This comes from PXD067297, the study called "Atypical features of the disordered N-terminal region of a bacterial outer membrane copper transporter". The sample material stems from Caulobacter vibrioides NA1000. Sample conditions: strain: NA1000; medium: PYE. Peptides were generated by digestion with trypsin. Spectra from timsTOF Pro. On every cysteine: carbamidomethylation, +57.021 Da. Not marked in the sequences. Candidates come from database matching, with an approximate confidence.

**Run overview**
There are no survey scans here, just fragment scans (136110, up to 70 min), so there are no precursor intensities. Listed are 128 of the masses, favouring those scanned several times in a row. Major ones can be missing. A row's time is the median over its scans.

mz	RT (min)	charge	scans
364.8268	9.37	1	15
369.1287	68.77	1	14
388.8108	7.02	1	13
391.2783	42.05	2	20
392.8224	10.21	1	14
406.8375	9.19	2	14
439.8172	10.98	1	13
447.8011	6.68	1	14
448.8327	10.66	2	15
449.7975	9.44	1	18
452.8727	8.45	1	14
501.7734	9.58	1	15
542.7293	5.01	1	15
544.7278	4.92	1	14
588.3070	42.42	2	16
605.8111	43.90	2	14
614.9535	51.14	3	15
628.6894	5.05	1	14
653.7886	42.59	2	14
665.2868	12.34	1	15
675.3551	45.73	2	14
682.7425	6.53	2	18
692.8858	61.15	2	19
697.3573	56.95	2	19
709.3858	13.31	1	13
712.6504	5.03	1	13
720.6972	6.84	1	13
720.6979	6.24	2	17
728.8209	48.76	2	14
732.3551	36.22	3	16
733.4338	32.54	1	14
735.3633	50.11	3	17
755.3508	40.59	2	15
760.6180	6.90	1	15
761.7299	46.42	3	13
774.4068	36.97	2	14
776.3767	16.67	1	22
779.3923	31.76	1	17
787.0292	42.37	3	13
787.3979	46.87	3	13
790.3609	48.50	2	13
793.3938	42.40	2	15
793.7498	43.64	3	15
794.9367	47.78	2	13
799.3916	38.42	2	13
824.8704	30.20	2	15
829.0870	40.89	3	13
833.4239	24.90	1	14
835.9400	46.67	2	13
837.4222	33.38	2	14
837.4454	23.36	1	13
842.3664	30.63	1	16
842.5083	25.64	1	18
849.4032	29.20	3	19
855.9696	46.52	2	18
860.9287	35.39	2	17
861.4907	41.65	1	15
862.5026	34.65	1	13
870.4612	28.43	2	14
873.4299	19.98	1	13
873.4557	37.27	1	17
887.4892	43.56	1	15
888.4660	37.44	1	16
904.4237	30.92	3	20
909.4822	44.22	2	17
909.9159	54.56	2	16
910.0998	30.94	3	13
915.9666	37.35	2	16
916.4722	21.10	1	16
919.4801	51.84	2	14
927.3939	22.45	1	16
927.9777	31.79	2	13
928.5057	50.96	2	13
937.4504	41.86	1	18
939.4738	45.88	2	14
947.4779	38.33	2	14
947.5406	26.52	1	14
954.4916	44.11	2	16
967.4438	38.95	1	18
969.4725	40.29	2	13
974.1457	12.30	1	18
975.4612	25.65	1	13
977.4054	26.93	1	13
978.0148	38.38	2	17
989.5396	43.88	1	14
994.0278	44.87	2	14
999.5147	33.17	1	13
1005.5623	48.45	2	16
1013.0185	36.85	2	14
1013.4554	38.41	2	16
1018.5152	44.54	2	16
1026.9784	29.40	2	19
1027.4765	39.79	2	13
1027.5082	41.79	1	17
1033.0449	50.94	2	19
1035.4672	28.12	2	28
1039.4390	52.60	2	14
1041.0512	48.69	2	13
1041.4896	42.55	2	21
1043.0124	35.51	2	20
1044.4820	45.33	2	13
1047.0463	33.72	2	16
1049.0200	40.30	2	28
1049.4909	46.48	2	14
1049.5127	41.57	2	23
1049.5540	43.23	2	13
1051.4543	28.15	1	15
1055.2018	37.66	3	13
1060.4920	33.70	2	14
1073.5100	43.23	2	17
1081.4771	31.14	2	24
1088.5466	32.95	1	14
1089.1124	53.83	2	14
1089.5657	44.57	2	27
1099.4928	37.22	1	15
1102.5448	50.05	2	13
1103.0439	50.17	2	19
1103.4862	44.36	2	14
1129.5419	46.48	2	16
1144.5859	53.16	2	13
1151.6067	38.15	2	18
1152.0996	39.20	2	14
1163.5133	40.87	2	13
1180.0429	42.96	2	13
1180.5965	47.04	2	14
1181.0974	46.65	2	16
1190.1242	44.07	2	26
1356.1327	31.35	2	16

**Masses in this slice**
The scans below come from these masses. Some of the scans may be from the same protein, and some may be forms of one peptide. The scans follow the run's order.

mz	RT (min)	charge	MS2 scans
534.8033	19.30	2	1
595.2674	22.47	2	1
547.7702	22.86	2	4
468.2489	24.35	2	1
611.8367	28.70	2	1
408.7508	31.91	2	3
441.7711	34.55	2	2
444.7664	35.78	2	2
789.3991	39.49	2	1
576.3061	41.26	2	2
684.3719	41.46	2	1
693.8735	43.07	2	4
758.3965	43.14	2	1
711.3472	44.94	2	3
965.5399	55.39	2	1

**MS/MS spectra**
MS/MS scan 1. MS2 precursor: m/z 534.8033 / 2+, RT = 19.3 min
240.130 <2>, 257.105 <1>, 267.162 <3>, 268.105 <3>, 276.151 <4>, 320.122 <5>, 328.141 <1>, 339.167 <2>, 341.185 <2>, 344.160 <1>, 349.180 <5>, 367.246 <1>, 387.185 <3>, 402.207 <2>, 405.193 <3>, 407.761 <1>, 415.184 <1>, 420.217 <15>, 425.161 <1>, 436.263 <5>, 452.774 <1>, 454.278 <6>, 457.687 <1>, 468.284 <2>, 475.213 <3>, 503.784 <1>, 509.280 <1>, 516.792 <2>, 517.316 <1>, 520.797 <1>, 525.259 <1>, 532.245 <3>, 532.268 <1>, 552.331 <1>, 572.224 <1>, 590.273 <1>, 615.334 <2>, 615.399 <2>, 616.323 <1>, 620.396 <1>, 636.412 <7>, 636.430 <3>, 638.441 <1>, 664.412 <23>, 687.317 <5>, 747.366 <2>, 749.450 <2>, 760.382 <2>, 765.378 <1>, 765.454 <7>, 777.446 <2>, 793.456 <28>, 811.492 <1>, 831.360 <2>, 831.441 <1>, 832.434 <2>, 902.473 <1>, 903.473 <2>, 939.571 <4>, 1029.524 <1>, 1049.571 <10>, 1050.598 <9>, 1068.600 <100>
Explained peaks: 276.151 [y2], 405.193 [y3], 615.334 [y5], 367.246 [b3], 454.278 [b4], 664.412 [b6], 793.456 [b7], 387.185 [y3-H2O], 436.263 [b4-H2O], 267.162 [b5-H2O(2+)], 1068.600 [parent], 468.284 [PIEK internal]
Likeliest peptide: RPLSPIEKE, 0.95

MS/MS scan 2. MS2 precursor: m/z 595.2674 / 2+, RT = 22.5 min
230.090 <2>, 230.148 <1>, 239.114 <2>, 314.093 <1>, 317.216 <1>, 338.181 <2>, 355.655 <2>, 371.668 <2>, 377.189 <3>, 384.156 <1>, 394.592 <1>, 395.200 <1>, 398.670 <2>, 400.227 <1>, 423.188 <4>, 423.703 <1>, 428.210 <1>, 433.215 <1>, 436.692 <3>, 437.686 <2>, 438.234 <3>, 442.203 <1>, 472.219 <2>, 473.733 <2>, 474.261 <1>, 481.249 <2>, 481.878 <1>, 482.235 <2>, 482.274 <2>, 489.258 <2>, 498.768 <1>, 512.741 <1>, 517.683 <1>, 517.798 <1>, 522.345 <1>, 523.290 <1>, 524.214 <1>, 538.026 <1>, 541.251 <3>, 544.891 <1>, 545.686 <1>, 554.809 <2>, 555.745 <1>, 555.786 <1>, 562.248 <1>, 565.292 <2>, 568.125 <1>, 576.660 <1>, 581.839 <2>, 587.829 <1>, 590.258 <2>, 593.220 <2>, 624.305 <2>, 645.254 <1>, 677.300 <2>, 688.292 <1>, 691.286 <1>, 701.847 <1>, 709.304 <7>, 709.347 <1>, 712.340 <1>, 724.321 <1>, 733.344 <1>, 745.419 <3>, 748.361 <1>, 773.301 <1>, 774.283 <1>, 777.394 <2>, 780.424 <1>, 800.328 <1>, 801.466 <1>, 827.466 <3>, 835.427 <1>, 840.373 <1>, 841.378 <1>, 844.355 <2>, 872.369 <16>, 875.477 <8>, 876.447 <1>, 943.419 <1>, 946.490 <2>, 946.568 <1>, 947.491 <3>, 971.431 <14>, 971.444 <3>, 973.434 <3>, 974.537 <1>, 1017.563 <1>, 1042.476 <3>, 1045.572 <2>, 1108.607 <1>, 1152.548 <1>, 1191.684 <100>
Explained peaks: 239.114 [b2], 338.181 [b3], 395.200 [b4], 709.304 [b7], 872.369 [b8], 436.692 [b8(2+)], 971.444 [b9], 1042.476 [b10], 377.189 [b4-H2O], 691.286 [b7-H2O], 512.741 [b10-H2O(2+)]
Likeliest peptide: THVGPCGYVAE, 0.98

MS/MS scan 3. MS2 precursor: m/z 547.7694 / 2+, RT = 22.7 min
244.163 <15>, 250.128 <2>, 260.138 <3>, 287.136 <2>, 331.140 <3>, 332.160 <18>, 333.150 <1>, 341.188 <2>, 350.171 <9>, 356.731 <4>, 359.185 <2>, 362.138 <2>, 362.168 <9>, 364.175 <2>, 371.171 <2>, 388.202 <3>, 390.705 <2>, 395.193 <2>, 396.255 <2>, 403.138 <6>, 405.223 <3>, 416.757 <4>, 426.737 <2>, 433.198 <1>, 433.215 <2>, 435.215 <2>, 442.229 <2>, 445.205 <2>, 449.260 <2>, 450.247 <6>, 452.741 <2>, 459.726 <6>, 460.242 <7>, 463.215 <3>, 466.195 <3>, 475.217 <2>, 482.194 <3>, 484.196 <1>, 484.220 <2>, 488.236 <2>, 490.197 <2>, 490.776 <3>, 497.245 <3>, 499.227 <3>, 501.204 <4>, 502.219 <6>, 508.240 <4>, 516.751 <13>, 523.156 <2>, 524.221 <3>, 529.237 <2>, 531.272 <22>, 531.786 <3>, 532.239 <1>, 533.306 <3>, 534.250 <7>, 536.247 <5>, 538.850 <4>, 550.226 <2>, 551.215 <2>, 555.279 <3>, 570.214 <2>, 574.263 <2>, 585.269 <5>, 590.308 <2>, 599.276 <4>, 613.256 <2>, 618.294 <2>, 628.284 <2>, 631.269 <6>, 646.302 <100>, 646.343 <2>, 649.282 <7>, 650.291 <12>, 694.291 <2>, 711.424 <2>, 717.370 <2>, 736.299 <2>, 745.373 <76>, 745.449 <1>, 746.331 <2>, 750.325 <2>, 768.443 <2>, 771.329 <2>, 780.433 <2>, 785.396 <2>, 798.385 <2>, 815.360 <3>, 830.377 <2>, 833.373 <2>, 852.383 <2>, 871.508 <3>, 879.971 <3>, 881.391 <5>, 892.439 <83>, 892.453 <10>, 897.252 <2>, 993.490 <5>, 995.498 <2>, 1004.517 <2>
Explained peaks: 244.163 [y2], 460.242 [y4], 531.272 [y5], 646.302 [y6], 745.373 [y7], 892.439 [y8], 993.490 [y9], 497.245 [y9(2+)], 350.171 [b3], 341.188 [y3-H2O], 442.229 [y4-H2O], 628.284 [y6-H2O], 488.236 [y9-H2O(2+)], 332.160 [b3-H2O], 833.373 [b8-H2O], 362.168 [FVD internal], 463.215 [TFVD internal]
Likeliest peptide: TTFVDATDPK, 0.99

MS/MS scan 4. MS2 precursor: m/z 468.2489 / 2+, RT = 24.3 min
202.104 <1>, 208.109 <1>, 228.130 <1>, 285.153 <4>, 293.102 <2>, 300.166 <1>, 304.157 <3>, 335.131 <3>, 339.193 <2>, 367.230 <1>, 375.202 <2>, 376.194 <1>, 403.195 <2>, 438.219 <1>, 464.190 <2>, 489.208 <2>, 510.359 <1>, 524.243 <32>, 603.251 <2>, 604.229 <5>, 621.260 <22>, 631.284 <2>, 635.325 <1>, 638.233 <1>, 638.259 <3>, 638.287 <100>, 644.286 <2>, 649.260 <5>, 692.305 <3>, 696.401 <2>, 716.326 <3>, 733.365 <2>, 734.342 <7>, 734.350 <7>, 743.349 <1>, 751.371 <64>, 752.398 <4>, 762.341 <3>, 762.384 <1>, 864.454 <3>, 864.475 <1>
Explained peaks: 304.157 [y2], 524.243 [y4], 638.287 [y5], 751.371 [y6], 376.194 [y6(2+)], 864.454 [y7], 621.260 [y5-NH3], 733.365 [y6-H2O], 734.350 [y6-NH3], 285.153 [LNG internal], 335.131 [NGY internal]
Likeliest peptide: ALLNGYER, 0.99

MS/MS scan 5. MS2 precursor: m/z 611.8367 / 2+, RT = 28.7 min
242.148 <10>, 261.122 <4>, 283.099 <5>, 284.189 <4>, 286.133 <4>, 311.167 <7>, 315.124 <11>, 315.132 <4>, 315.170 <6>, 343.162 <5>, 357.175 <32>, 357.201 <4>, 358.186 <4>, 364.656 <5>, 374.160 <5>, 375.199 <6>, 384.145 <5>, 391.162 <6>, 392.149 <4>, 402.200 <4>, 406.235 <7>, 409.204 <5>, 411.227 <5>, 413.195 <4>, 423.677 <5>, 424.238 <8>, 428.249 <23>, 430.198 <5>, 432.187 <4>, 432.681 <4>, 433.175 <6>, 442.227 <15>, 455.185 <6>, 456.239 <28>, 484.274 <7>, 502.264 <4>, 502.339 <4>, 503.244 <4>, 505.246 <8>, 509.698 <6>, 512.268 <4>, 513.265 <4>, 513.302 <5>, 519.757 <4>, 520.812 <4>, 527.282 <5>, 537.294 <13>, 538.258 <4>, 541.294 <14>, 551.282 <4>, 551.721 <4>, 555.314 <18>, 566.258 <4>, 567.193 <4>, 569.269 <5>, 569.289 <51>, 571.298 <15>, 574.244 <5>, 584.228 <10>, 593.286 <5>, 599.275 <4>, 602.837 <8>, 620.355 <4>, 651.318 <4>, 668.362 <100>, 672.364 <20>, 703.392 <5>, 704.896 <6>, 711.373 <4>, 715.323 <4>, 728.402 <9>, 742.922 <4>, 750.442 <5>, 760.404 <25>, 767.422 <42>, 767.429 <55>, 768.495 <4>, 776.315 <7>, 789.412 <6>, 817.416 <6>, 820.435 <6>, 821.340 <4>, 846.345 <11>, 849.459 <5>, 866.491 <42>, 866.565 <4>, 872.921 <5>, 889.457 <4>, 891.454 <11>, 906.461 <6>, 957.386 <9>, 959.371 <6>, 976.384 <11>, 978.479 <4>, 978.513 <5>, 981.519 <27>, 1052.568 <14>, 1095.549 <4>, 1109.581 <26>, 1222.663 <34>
Explained peaks: 406.235 [y4], 569.289 [y5], 668.362 [y6], 767.429 [y7], 866.491 [y8], 981.519 [y9], 1052.568 [y10], 1109.581 [y11], 242.148 [b3], 357.175 [b4], 456.239 [b5], 555.314 [b6], 551.282 [y5-H2O], 849.459 [y8-NH3], 537.294 [b6-H2O], 428.249 [a5], 602.837 [parent-H2O(2+)], 1222.663 [parent], 343.162 [GADV internal]
Likeliest peptide: LGADVVVYSATK, 0.99

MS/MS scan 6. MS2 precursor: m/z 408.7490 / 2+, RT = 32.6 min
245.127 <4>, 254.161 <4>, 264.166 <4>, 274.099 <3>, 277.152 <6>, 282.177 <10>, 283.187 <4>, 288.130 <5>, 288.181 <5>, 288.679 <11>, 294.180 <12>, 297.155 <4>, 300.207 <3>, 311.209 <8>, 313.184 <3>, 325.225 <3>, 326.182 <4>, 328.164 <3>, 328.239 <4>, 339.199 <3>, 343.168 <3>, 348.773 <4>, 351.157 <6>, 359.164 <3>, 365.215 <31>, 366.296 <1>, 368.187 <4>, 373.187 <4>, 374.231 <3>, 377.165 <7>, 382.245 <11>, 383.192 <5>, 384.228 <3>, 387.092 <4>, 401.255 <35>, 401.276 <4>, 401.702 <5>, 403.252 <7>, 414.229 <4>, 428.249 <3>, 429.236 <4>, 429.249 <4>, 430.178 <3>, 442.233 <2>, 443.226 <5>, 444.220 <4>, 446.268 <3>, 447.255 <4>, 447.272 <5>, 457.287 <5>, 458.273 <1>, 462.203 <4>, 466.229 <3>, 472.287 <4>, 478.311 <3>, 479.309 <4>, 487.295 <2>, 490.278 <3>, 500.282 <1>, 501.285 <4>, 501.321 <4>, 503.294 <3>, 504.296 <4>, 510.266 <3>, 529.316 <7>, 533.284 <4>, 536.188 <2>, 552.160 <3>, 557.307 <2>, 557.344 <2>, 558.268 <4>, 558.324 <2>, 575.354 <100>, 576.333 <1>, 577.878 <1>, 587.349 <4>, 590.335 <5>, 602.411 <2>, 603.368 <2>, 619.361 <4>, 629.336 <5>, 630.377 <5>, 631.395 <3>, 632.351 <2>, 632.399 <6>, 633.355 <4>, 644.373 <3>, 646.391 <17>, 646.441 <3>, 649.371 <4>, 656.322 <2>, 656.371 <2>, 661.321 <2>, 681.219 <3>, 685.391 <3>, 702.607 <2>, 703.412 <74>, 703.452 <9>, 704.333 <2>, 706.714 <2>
Explained peaks: 294.180 [y2], 365.215 [y3], 575.354 [y5], 288.181 [y5(2+)], 646.391 [y6], 703.412 [y7], 339.199 [b4], 277.152 [y2-NH3], 558.324 [y5-NH3], 311.209 [a4], 429.249 [PLAF internal]
Likeliest peptide: LGAPLAFK, 0.99

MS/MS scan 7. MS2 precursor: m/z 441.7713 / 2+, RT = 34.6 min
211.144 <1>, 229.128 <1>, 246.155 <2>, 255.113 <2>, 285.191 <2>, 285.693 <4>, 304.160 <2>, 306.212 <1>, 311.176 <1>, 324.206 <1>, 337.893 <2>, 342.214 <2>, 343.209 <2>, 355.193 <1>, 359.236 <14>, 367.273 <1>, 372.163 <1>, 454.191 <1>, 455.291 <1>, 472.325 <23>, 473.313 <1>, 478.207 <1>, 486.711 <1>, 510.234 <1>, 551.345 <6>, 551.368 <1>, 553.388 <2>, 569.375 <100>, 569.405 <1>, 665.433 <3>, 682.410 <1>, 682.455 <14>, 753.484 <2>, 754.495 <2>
Explained peaks: 246.155 [y2], 359.236 [y3], 472.325 [y4], 569.375 [y5], 285.191 [y5(2+)], 682.455 [y6], 753.484 [y7], 229.128 [y2-NH3], 342.214 [y3-NH3], 455.291 [y4-NH3], 665.433 [y6-NH3], 211.144 [LP internal]
Likeliest peptide: EALPILAR, 0.99

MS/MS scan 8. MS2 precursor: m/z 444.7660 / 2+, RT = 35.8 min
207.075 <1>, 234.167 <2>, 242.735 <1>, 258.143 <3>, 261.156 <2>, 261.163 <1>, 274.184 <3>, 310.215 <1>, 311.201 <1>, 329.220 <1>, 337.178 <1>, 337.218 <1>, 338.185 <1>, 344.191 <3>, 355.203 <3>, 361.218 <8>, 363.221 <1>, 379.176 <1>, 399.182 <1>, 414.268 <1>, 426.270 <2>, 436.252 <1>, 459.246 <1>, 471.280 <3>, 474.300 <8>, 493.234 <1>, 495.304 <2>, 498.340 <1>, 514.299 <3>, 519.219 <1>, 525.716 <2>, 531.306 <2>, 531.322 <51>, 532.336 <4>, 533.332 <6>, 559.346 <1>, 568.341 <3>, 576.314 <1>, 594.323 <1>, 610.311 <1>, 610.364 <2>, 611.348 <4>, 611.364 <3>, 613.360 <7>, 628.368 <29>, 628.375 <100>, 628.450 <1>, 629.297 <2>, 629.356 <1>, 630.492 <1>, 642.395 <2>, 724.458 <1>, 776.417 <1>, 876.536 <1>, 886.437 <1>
Explained peaks: 274.184 [y2], 361.218 [y3], 474.300 [y4], 531.322 [y5], 628.375 [y6], 261.156 [b2], 344.191 [y3-NH3], 514.299 [y5-NH3], 610.364 [y6-H2O], 611.348 [y6-NH3], 436.252 [parent-NH3(2+)], 258.143 [GLS internal]
Likeliest peptide: FLPGLSVR, 0.99

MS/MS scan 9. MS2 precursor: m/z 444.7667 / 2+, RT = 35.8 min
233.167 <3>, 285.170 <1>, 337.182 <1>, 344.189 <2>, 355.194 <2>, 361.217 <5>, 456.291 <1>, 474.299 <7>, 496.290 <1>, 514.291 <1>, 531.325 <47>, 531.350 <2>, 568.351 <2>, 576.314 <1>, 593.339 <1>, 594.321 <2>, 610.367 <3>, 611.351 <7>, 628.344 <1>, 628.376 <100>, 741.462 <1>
The same precursor as scan 8 and at about the same time. Recurring here: scan 8's y3, y4, y5 and y6.
Explained peaks: 361.217 [y3], 474.299 [y4], 531.325 [y5], 628.376 [y6], 741.462 [y7], 344.189 [y3-NH3], 456.291 [y4-H2O], 514.291 [y5-NH3], 610.367 [y6-H2O], 611.351 [y6-NH3], 233.167 [a2], 355.194 [PGLS internal]
Likeliest peptide: FLPGLSVR, 0.99

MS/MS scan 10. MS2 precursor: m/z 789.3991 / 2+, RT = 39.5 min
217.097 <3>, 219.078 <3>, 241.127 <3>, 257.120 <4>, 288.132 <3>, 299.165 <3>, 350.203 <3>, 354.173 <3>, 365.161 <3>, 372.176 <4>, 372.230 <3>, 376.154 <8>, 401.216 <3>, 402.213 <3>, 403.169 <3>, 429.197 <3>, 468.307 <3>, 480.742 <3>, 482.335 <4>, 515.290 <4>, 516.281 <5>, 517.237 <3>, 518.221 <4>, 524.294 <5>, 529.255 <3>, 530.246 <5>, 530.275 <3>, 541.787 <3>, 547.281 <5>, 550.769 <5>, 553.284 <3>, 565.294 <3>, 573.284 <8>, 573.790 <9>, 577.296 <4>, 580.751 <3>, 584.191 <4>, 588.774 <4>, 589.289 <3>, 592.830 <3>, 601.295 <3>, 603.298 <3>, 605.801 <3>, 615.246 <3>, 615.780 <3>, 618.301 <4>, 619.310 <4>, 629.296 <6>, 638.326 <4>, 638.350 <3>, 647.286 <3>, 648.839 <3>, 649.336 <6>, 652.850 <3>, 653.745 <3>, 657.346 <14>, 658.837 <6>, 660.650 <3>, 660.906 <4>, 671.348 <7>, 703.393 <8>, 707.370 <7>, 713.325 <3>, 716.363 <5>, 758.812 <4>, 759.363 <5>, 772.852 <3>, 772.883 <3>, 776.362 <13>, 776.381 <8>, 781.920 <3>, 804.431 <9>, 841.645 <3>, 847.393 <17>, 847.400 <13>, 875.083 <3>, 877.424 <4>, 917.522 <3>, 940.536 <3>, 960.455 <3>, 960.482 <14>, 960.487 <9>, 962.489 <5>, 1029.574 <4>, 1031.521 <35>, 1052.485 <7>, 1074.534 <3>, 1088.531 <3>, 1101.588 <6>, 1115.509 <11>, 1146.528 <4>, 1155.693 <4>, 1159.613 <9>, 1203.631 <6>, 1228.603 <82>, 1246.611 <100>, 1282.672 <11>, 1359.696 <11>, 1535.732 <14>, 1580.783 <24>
Explained peaks: 618.301 [y6], 629.296 [b6], 776.362 [b7], 847.400 [b8], 960.487 [b9], 480.742 [b9(2+)], 1031.521 [b10], 573.284 [b11(2+)], 1246.611 [b12], 1359.696 [b13], 529.255 [y5-H2O], 530.246 [y5-NH3], 1228.603 [b12-H2O], 671.348 [b13-H2O(2+)], 573.790 [b11(2+)+i]
Likeliest peptide: RQADSAFALANTIAE, 0.99

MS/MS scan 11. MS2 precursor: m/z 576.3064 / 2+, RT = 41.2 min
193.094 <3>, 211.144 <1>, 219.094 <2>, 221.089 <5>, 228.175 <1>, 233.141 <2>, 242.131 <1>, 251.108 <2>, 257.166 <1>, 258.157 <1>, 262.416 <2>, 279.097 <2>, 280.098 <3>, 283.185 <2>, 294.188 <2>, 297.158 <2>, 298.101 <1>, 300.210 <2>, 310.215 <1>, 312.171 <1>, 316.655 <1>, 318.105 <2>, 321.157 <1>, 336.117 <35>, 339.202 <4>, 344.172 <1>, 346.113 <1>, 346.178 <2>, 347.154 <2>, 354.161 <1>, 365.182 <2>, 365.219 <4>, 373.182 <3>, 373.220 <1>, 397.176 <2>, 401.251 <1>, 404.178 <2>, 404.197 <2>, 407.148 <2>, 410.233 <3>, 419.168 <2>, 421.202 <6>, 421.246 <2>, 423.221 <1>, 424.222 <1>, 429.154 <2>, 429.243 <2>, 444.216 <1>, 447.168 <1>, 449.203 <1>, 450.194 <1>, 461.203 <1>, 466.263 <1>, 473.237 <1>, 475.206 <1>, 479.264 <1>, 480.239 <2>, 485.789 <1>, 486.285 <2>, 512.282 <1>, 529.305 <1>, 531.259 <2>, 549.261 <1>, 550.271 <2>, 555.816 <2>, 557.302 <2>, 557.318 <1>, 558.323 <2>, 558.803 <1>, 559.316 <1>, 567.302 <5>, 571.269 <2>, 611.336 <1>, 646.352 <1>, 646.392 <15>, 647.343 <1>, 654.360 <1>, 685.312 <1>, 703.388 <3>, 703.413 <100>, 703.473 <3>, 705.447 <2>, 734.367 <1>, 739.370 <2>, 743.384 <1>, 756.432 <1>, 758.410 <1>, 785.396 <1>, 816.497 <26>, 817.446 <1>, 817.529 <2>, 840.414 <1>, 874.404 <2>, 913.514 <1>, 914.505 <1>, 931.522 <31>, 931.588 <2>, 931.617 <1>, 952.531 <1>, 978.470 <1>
Against scan 6, the neutral mass is about 335.11 Da heavier. The peaks in common include scan 6's y3, y6 and y7.
Explained peaks: 365.219 [y3], 646.392 [y6], 703.413 [y7], 816.497 [y8], 931.522 [y9], 466.263 [y9(2+)], 221.089 [b2], 336.117 [b3], 449.203 [b4], 558.323 [y5-NH3], 913.514 [y9-H2O], 914.505 [y9-NH3], 318.105 [b3-H2O], 840.414 [b9-H2O], 193.094 [a2], 567.302 [parent-H2O(2+)], 211.144 [PL internal], 279.097 [YD internal], 339.202 [LGAP internal]
Likeliest peptide: GYDLGAPLAFK, 0.99

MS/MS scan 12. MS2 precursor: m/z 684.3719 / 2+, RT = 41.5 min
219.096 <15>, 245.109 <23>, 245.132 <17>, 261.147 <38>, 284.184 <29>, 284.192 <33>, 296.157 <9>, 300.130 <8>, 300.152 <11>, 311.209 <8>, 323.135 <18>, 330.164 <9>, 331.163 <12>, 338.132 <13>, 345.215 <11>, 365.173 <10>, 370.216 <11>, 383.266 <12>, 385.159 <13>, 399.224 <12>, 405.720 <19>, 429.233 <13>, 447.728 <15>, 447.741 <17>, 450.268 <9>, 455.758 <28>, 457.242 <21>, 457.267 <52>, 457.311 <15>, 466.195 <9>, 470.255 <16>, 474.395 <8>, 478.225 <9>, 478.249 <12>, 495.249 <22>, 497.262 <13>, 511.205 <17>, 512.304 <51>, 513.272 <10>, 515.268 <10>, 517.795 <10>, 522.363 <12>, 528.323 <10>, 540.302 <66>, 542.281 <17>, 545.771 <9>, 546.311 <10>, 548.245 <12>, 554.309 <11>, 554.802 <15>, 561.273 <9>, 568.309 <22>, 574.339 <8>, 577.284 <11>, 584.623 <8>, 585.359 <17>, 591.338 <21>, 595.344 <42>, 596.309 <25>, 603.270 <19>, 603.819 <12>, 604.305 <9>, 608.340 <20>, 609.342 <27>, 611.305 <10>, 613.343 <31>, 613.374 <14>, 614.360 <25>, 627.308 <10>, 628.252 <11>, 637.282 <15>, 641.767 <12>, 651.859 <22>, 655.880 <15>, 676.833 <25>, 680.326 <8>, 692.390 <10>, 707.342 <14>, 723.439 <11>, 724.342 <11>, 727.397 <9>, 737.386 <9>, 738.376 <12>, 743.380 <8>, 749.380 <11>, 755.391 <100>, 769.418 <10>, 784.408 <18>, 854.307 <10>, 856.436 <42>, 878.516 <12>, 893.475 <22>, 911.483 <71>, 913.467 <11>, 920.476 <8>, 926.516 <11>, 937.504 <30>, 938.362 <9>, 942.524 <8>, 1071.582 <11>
Explained peaks: 261.147 [y2], 457.267 [y4], 755.391 [y7], 856.436 [y8], 284.192 [b3], 383.266 [b4], 512.304 [b5], 911.483 [b9], 737.386 [y7-H2O], 738.376 [y7-NH3], 595.344 [b6-H2O], 692.390 [b7-H2O], 893.475 [b9-H2O], 330.164 [VET internal], 608.340 [PSNPVL internal]
Likeliest peptide: AVLVETPSNPVLE, 0.99

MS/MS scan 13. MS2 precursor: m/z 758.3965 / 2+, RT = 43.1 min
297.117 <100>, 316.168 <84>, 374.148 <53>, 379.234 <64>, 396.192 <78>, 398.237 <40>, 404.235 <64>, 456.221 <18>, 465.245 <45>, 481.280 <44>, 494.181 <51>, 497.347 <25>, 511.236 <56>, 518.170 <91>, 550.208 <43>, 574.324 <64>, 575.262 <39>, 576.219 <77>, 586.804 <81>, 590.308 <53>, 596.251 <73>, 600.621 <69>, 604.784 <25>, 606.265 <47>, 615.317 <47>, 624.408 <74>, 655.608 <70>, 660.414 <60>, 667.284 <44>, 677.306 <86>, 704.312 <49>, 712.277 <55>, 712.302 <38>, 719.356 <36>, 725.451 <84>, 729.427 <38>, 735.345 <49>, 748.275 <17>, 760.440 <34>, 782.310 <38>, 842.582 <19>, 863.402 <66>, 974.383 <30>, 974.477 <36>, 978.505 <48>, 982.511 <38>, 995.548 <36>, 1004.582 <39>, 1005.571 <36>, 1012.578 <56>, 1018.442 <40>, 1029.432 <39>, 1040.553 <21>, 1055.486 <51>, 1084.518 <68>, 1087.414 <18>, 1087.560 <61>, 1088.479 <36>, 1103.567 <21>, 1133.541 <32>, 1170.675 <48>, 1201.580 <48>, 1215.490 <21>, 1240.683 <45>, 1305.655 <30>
Explained peaks: 575.262 [y5], 704.312 [y6], 398.237 [b5], 624.408 [b7], 725.451 [b8], 1012.578 [b11]
Likeliest peptide: VLGGAILTSEAINEE, 0.70

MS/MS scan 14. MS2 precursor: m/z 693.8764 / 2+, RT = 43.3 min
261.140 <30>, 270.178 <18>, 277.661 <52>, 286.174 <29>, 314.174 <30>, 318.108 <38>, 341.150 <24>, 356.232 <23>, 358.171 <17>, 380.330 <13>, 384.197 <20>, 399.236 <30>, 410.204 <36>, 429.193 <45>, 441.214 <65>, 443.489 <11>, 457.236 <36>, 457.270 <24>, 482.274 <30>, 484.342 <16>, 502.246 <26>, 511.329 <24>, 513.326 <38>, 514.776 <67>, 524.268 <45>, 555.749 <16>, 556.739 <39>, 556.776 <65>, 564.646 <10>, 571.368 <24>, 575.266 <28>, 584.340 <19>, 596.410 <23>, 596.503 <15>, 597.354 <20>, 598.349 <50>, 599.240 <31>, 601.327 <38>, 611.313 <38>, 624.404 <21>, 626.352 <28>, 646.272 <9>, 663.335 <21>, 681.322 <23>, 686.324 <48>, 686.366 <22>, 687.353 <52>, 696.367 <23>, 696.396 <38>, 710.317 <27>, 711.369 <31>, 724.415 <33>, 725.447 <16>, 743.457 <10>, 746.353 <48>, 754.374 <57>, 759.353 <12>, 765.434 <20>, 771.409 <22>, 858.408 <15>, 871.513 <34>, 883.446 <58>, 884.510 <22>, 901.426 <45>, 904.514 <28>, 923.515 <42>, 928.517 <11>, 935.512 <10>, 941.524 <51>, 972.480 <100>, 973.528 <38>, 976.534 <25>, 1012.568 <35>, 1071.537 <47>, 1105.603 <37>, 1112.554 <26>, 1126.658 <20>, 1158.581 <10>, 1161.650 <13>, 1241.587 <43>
Explained peaks: 575.266 [y5], 270.178 [b3], 511.329 [b6], 624.404 [b7], 725.447 [b8], 941.524 [b10], 1012.568 [b11], 429.193 [y4-NH3], 858.408 [y8-H2O], 972.480 [y9-NH3], 923.515 [b10-H2O], 596.410 [a7]
Likeliest peptide: VLGGAILTSEAINE, 0.99

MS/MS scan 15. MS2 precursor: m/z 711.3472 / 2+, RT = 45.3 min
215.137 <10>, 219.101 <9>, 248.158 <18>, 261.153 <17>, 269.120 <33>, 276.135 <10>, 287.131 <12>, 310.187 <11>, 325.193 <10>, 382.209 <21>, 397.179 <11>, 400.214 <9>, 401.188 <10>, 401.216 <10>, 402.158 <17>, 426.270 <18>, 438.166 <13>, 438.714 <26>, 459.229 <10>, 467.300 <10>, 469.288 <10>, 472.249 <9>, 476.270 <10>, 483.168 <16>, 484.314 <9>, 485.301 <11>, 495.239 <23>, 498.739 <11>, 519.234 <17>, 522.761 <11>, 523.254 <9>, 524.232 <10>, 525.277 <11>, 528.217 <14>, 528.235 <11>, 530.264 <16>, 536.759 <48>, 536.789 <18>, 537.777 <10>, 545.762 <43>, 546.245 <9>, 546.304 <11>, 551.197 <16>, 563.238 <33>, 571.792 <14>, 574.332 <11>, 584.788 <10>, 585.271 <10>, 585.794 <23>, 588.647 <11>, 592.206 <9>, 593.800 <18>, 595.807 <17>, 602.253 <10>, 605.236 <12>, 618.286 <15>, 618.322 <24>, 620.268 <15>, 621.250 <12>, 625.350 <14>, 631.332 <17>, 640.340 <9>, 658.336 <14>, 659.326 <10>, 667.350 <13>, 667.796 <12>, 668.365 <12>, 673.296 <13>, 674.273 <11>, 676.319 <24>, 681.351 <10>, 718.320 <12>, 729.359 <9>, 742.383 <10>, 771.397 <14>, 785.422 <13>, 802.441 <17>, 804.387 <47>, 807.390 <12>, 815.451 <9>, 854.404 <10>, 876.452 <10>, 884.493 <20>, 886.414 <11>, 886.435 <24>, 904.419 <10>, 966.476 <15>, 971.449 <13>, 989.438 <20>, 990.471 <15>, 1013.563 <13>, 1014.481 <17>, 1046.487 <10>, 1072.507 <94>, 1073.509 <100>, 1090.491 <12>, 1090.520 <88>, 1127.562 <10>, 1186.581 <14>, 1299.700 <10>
Relative to scan 10, the neutral mass is about 156.10 Da lighter. Shifted by that mass: scan 10's b7 to 620.268 (b6 here), b9 to 804.387 (b8 here), b12 to 1090.520 (b11 here).
Explained peaks: 219.101 [y2], 802.441 [y8], 402.158 [b4], 620.268 [b6], 804.387 [b8], 1090.520 [b11], 602.253 [b6-H2O], 673.296 [b7-H2O], 674.273 [b7-NH3], 971.449 [b10-H2O], 1072.507 [b11-H2O], 1073.509 [b11-NH3], 1186.581 [b12-NH3], 287.131 [a3]
Likeliest peptide: QADSAFALANTIAE, 0.80

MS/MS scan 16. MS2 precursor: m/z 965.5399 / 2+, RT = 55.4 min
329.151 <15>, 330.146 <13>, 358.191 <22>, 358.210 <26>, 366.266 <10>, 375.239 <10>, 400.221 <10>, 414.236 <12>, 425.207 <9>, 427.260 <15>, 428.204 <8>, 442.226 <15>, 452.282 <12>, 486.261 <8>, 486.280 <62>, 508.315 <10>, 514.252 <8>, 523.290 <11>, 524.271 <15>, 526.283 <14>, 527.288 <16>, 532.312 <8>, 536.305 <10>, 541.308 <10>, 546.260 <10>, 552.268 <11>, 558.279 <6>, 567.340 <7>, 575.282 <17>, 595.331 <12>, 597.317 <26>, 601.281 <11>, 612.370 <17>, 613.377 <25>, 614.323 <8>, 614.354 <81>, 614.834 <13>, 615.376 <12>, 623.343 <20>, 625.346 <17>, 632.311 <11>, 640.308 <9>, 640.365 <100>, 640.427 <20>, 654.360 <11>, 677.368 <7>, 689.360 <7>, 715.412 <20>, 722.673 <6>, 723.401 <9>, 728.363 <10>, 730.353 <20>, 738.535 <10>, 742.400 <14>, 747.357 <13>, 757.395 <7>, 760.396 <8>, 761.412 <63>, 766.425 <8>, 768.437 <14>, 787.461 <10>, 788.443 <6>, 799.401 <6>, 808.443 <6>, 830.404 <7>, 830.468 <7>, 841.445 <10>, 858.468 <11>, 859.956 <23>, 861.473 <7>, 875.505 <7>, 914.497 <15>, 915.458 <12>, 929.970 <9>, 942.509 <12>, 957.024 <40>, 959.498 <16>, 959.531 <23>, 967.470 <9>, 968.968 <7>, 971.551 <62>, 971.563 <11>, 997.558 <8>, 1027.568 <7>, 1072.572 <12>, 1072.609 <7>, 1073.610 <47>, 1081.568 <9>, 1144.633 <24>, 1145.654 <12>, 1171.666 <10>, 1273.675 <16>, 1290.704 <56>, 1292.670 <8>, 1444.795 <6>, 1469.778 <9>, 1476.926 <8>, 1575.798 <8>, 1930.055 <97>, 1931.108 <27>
Explained peaks: 358.191 [y3], 614.354 [y5], 761.412 [y6], 971.551 [y8], 486.280 [y8(2+)], 1072.609 [y9], 1290.704 [y11], 427.260 [b4], 541.308 [b5], 640.365 [b6], 858.468 [b8], 959.531 [b9], 1444.795 [b13], 597.317 [y5-NH3], 1273.675 [y11-NH3], 523.290 [b5-H2O], 524.271 [b5-NH3], 623.343 [b6-NH3], 841.445 [b8-NH3], 942.509 [b9-NH3], 612.370 [a6], 957.024 [parent-NH3(2+)], 1930.055 [parent], 358.210 [PIF internal], 442.226 [IVDN internal]
Likeliest peptide: VIVDNVFATPIFQKPLE, 0.99

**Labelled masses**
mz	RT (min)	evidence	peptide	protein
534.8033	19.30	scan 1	RPLSPIEKE	thrB
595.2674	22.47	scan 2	THVGPCGYVAE	Glyoxalase family protein (A0A0H3CAM2)
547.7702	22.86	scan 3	TTFVDATDPK	metZ
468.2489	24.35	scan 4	ALLNGYER	thrB
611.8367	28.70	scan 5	LGADVVVYSATK	metZ
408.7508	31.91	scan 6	LGAPLAFK	thrB
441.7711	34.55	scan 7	EALPILAR	thrB
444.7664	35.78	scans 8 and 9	FLPGLSVR	thrB
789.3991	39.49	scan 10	RQADSAFALANTIAE	metZ
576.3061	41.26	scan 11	GYDLGAPLAFK	thrB
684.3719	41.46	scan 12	AVLVETPSNPVLE	metZ
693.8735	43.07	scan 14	VLGGAILTSEAINE	metZ
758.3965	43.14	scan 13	VLGGAILTSEAINEE (uncertain)	metZ, if the peptide is right
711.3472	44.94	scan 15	QADSAFALANTIAE (uncertain)	metZ, if the peptide is right
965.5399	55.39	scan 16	VIVDNVFATPIFQKPLE	metZ

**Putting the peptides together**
- Scans 1, 4, 6, 7, 8, 9 and 11: 6 peptides of Homoserine kinase (thrB, B8H4W6). These scans cover residues 18-28, 104-111, 247-254 and 256-271 of its 317 residues.
- Scans 3, 5, 10, 12, 14 and 16: 6 peptides of O-succinylhomoserine sulfhydrylase (metZ, A0A0H3C9I9). These scans cover residues 131-140, 152-164, 182-210, 218-231 and 266-280 of its 394 residues. Scans 13 and 15 may belong here too.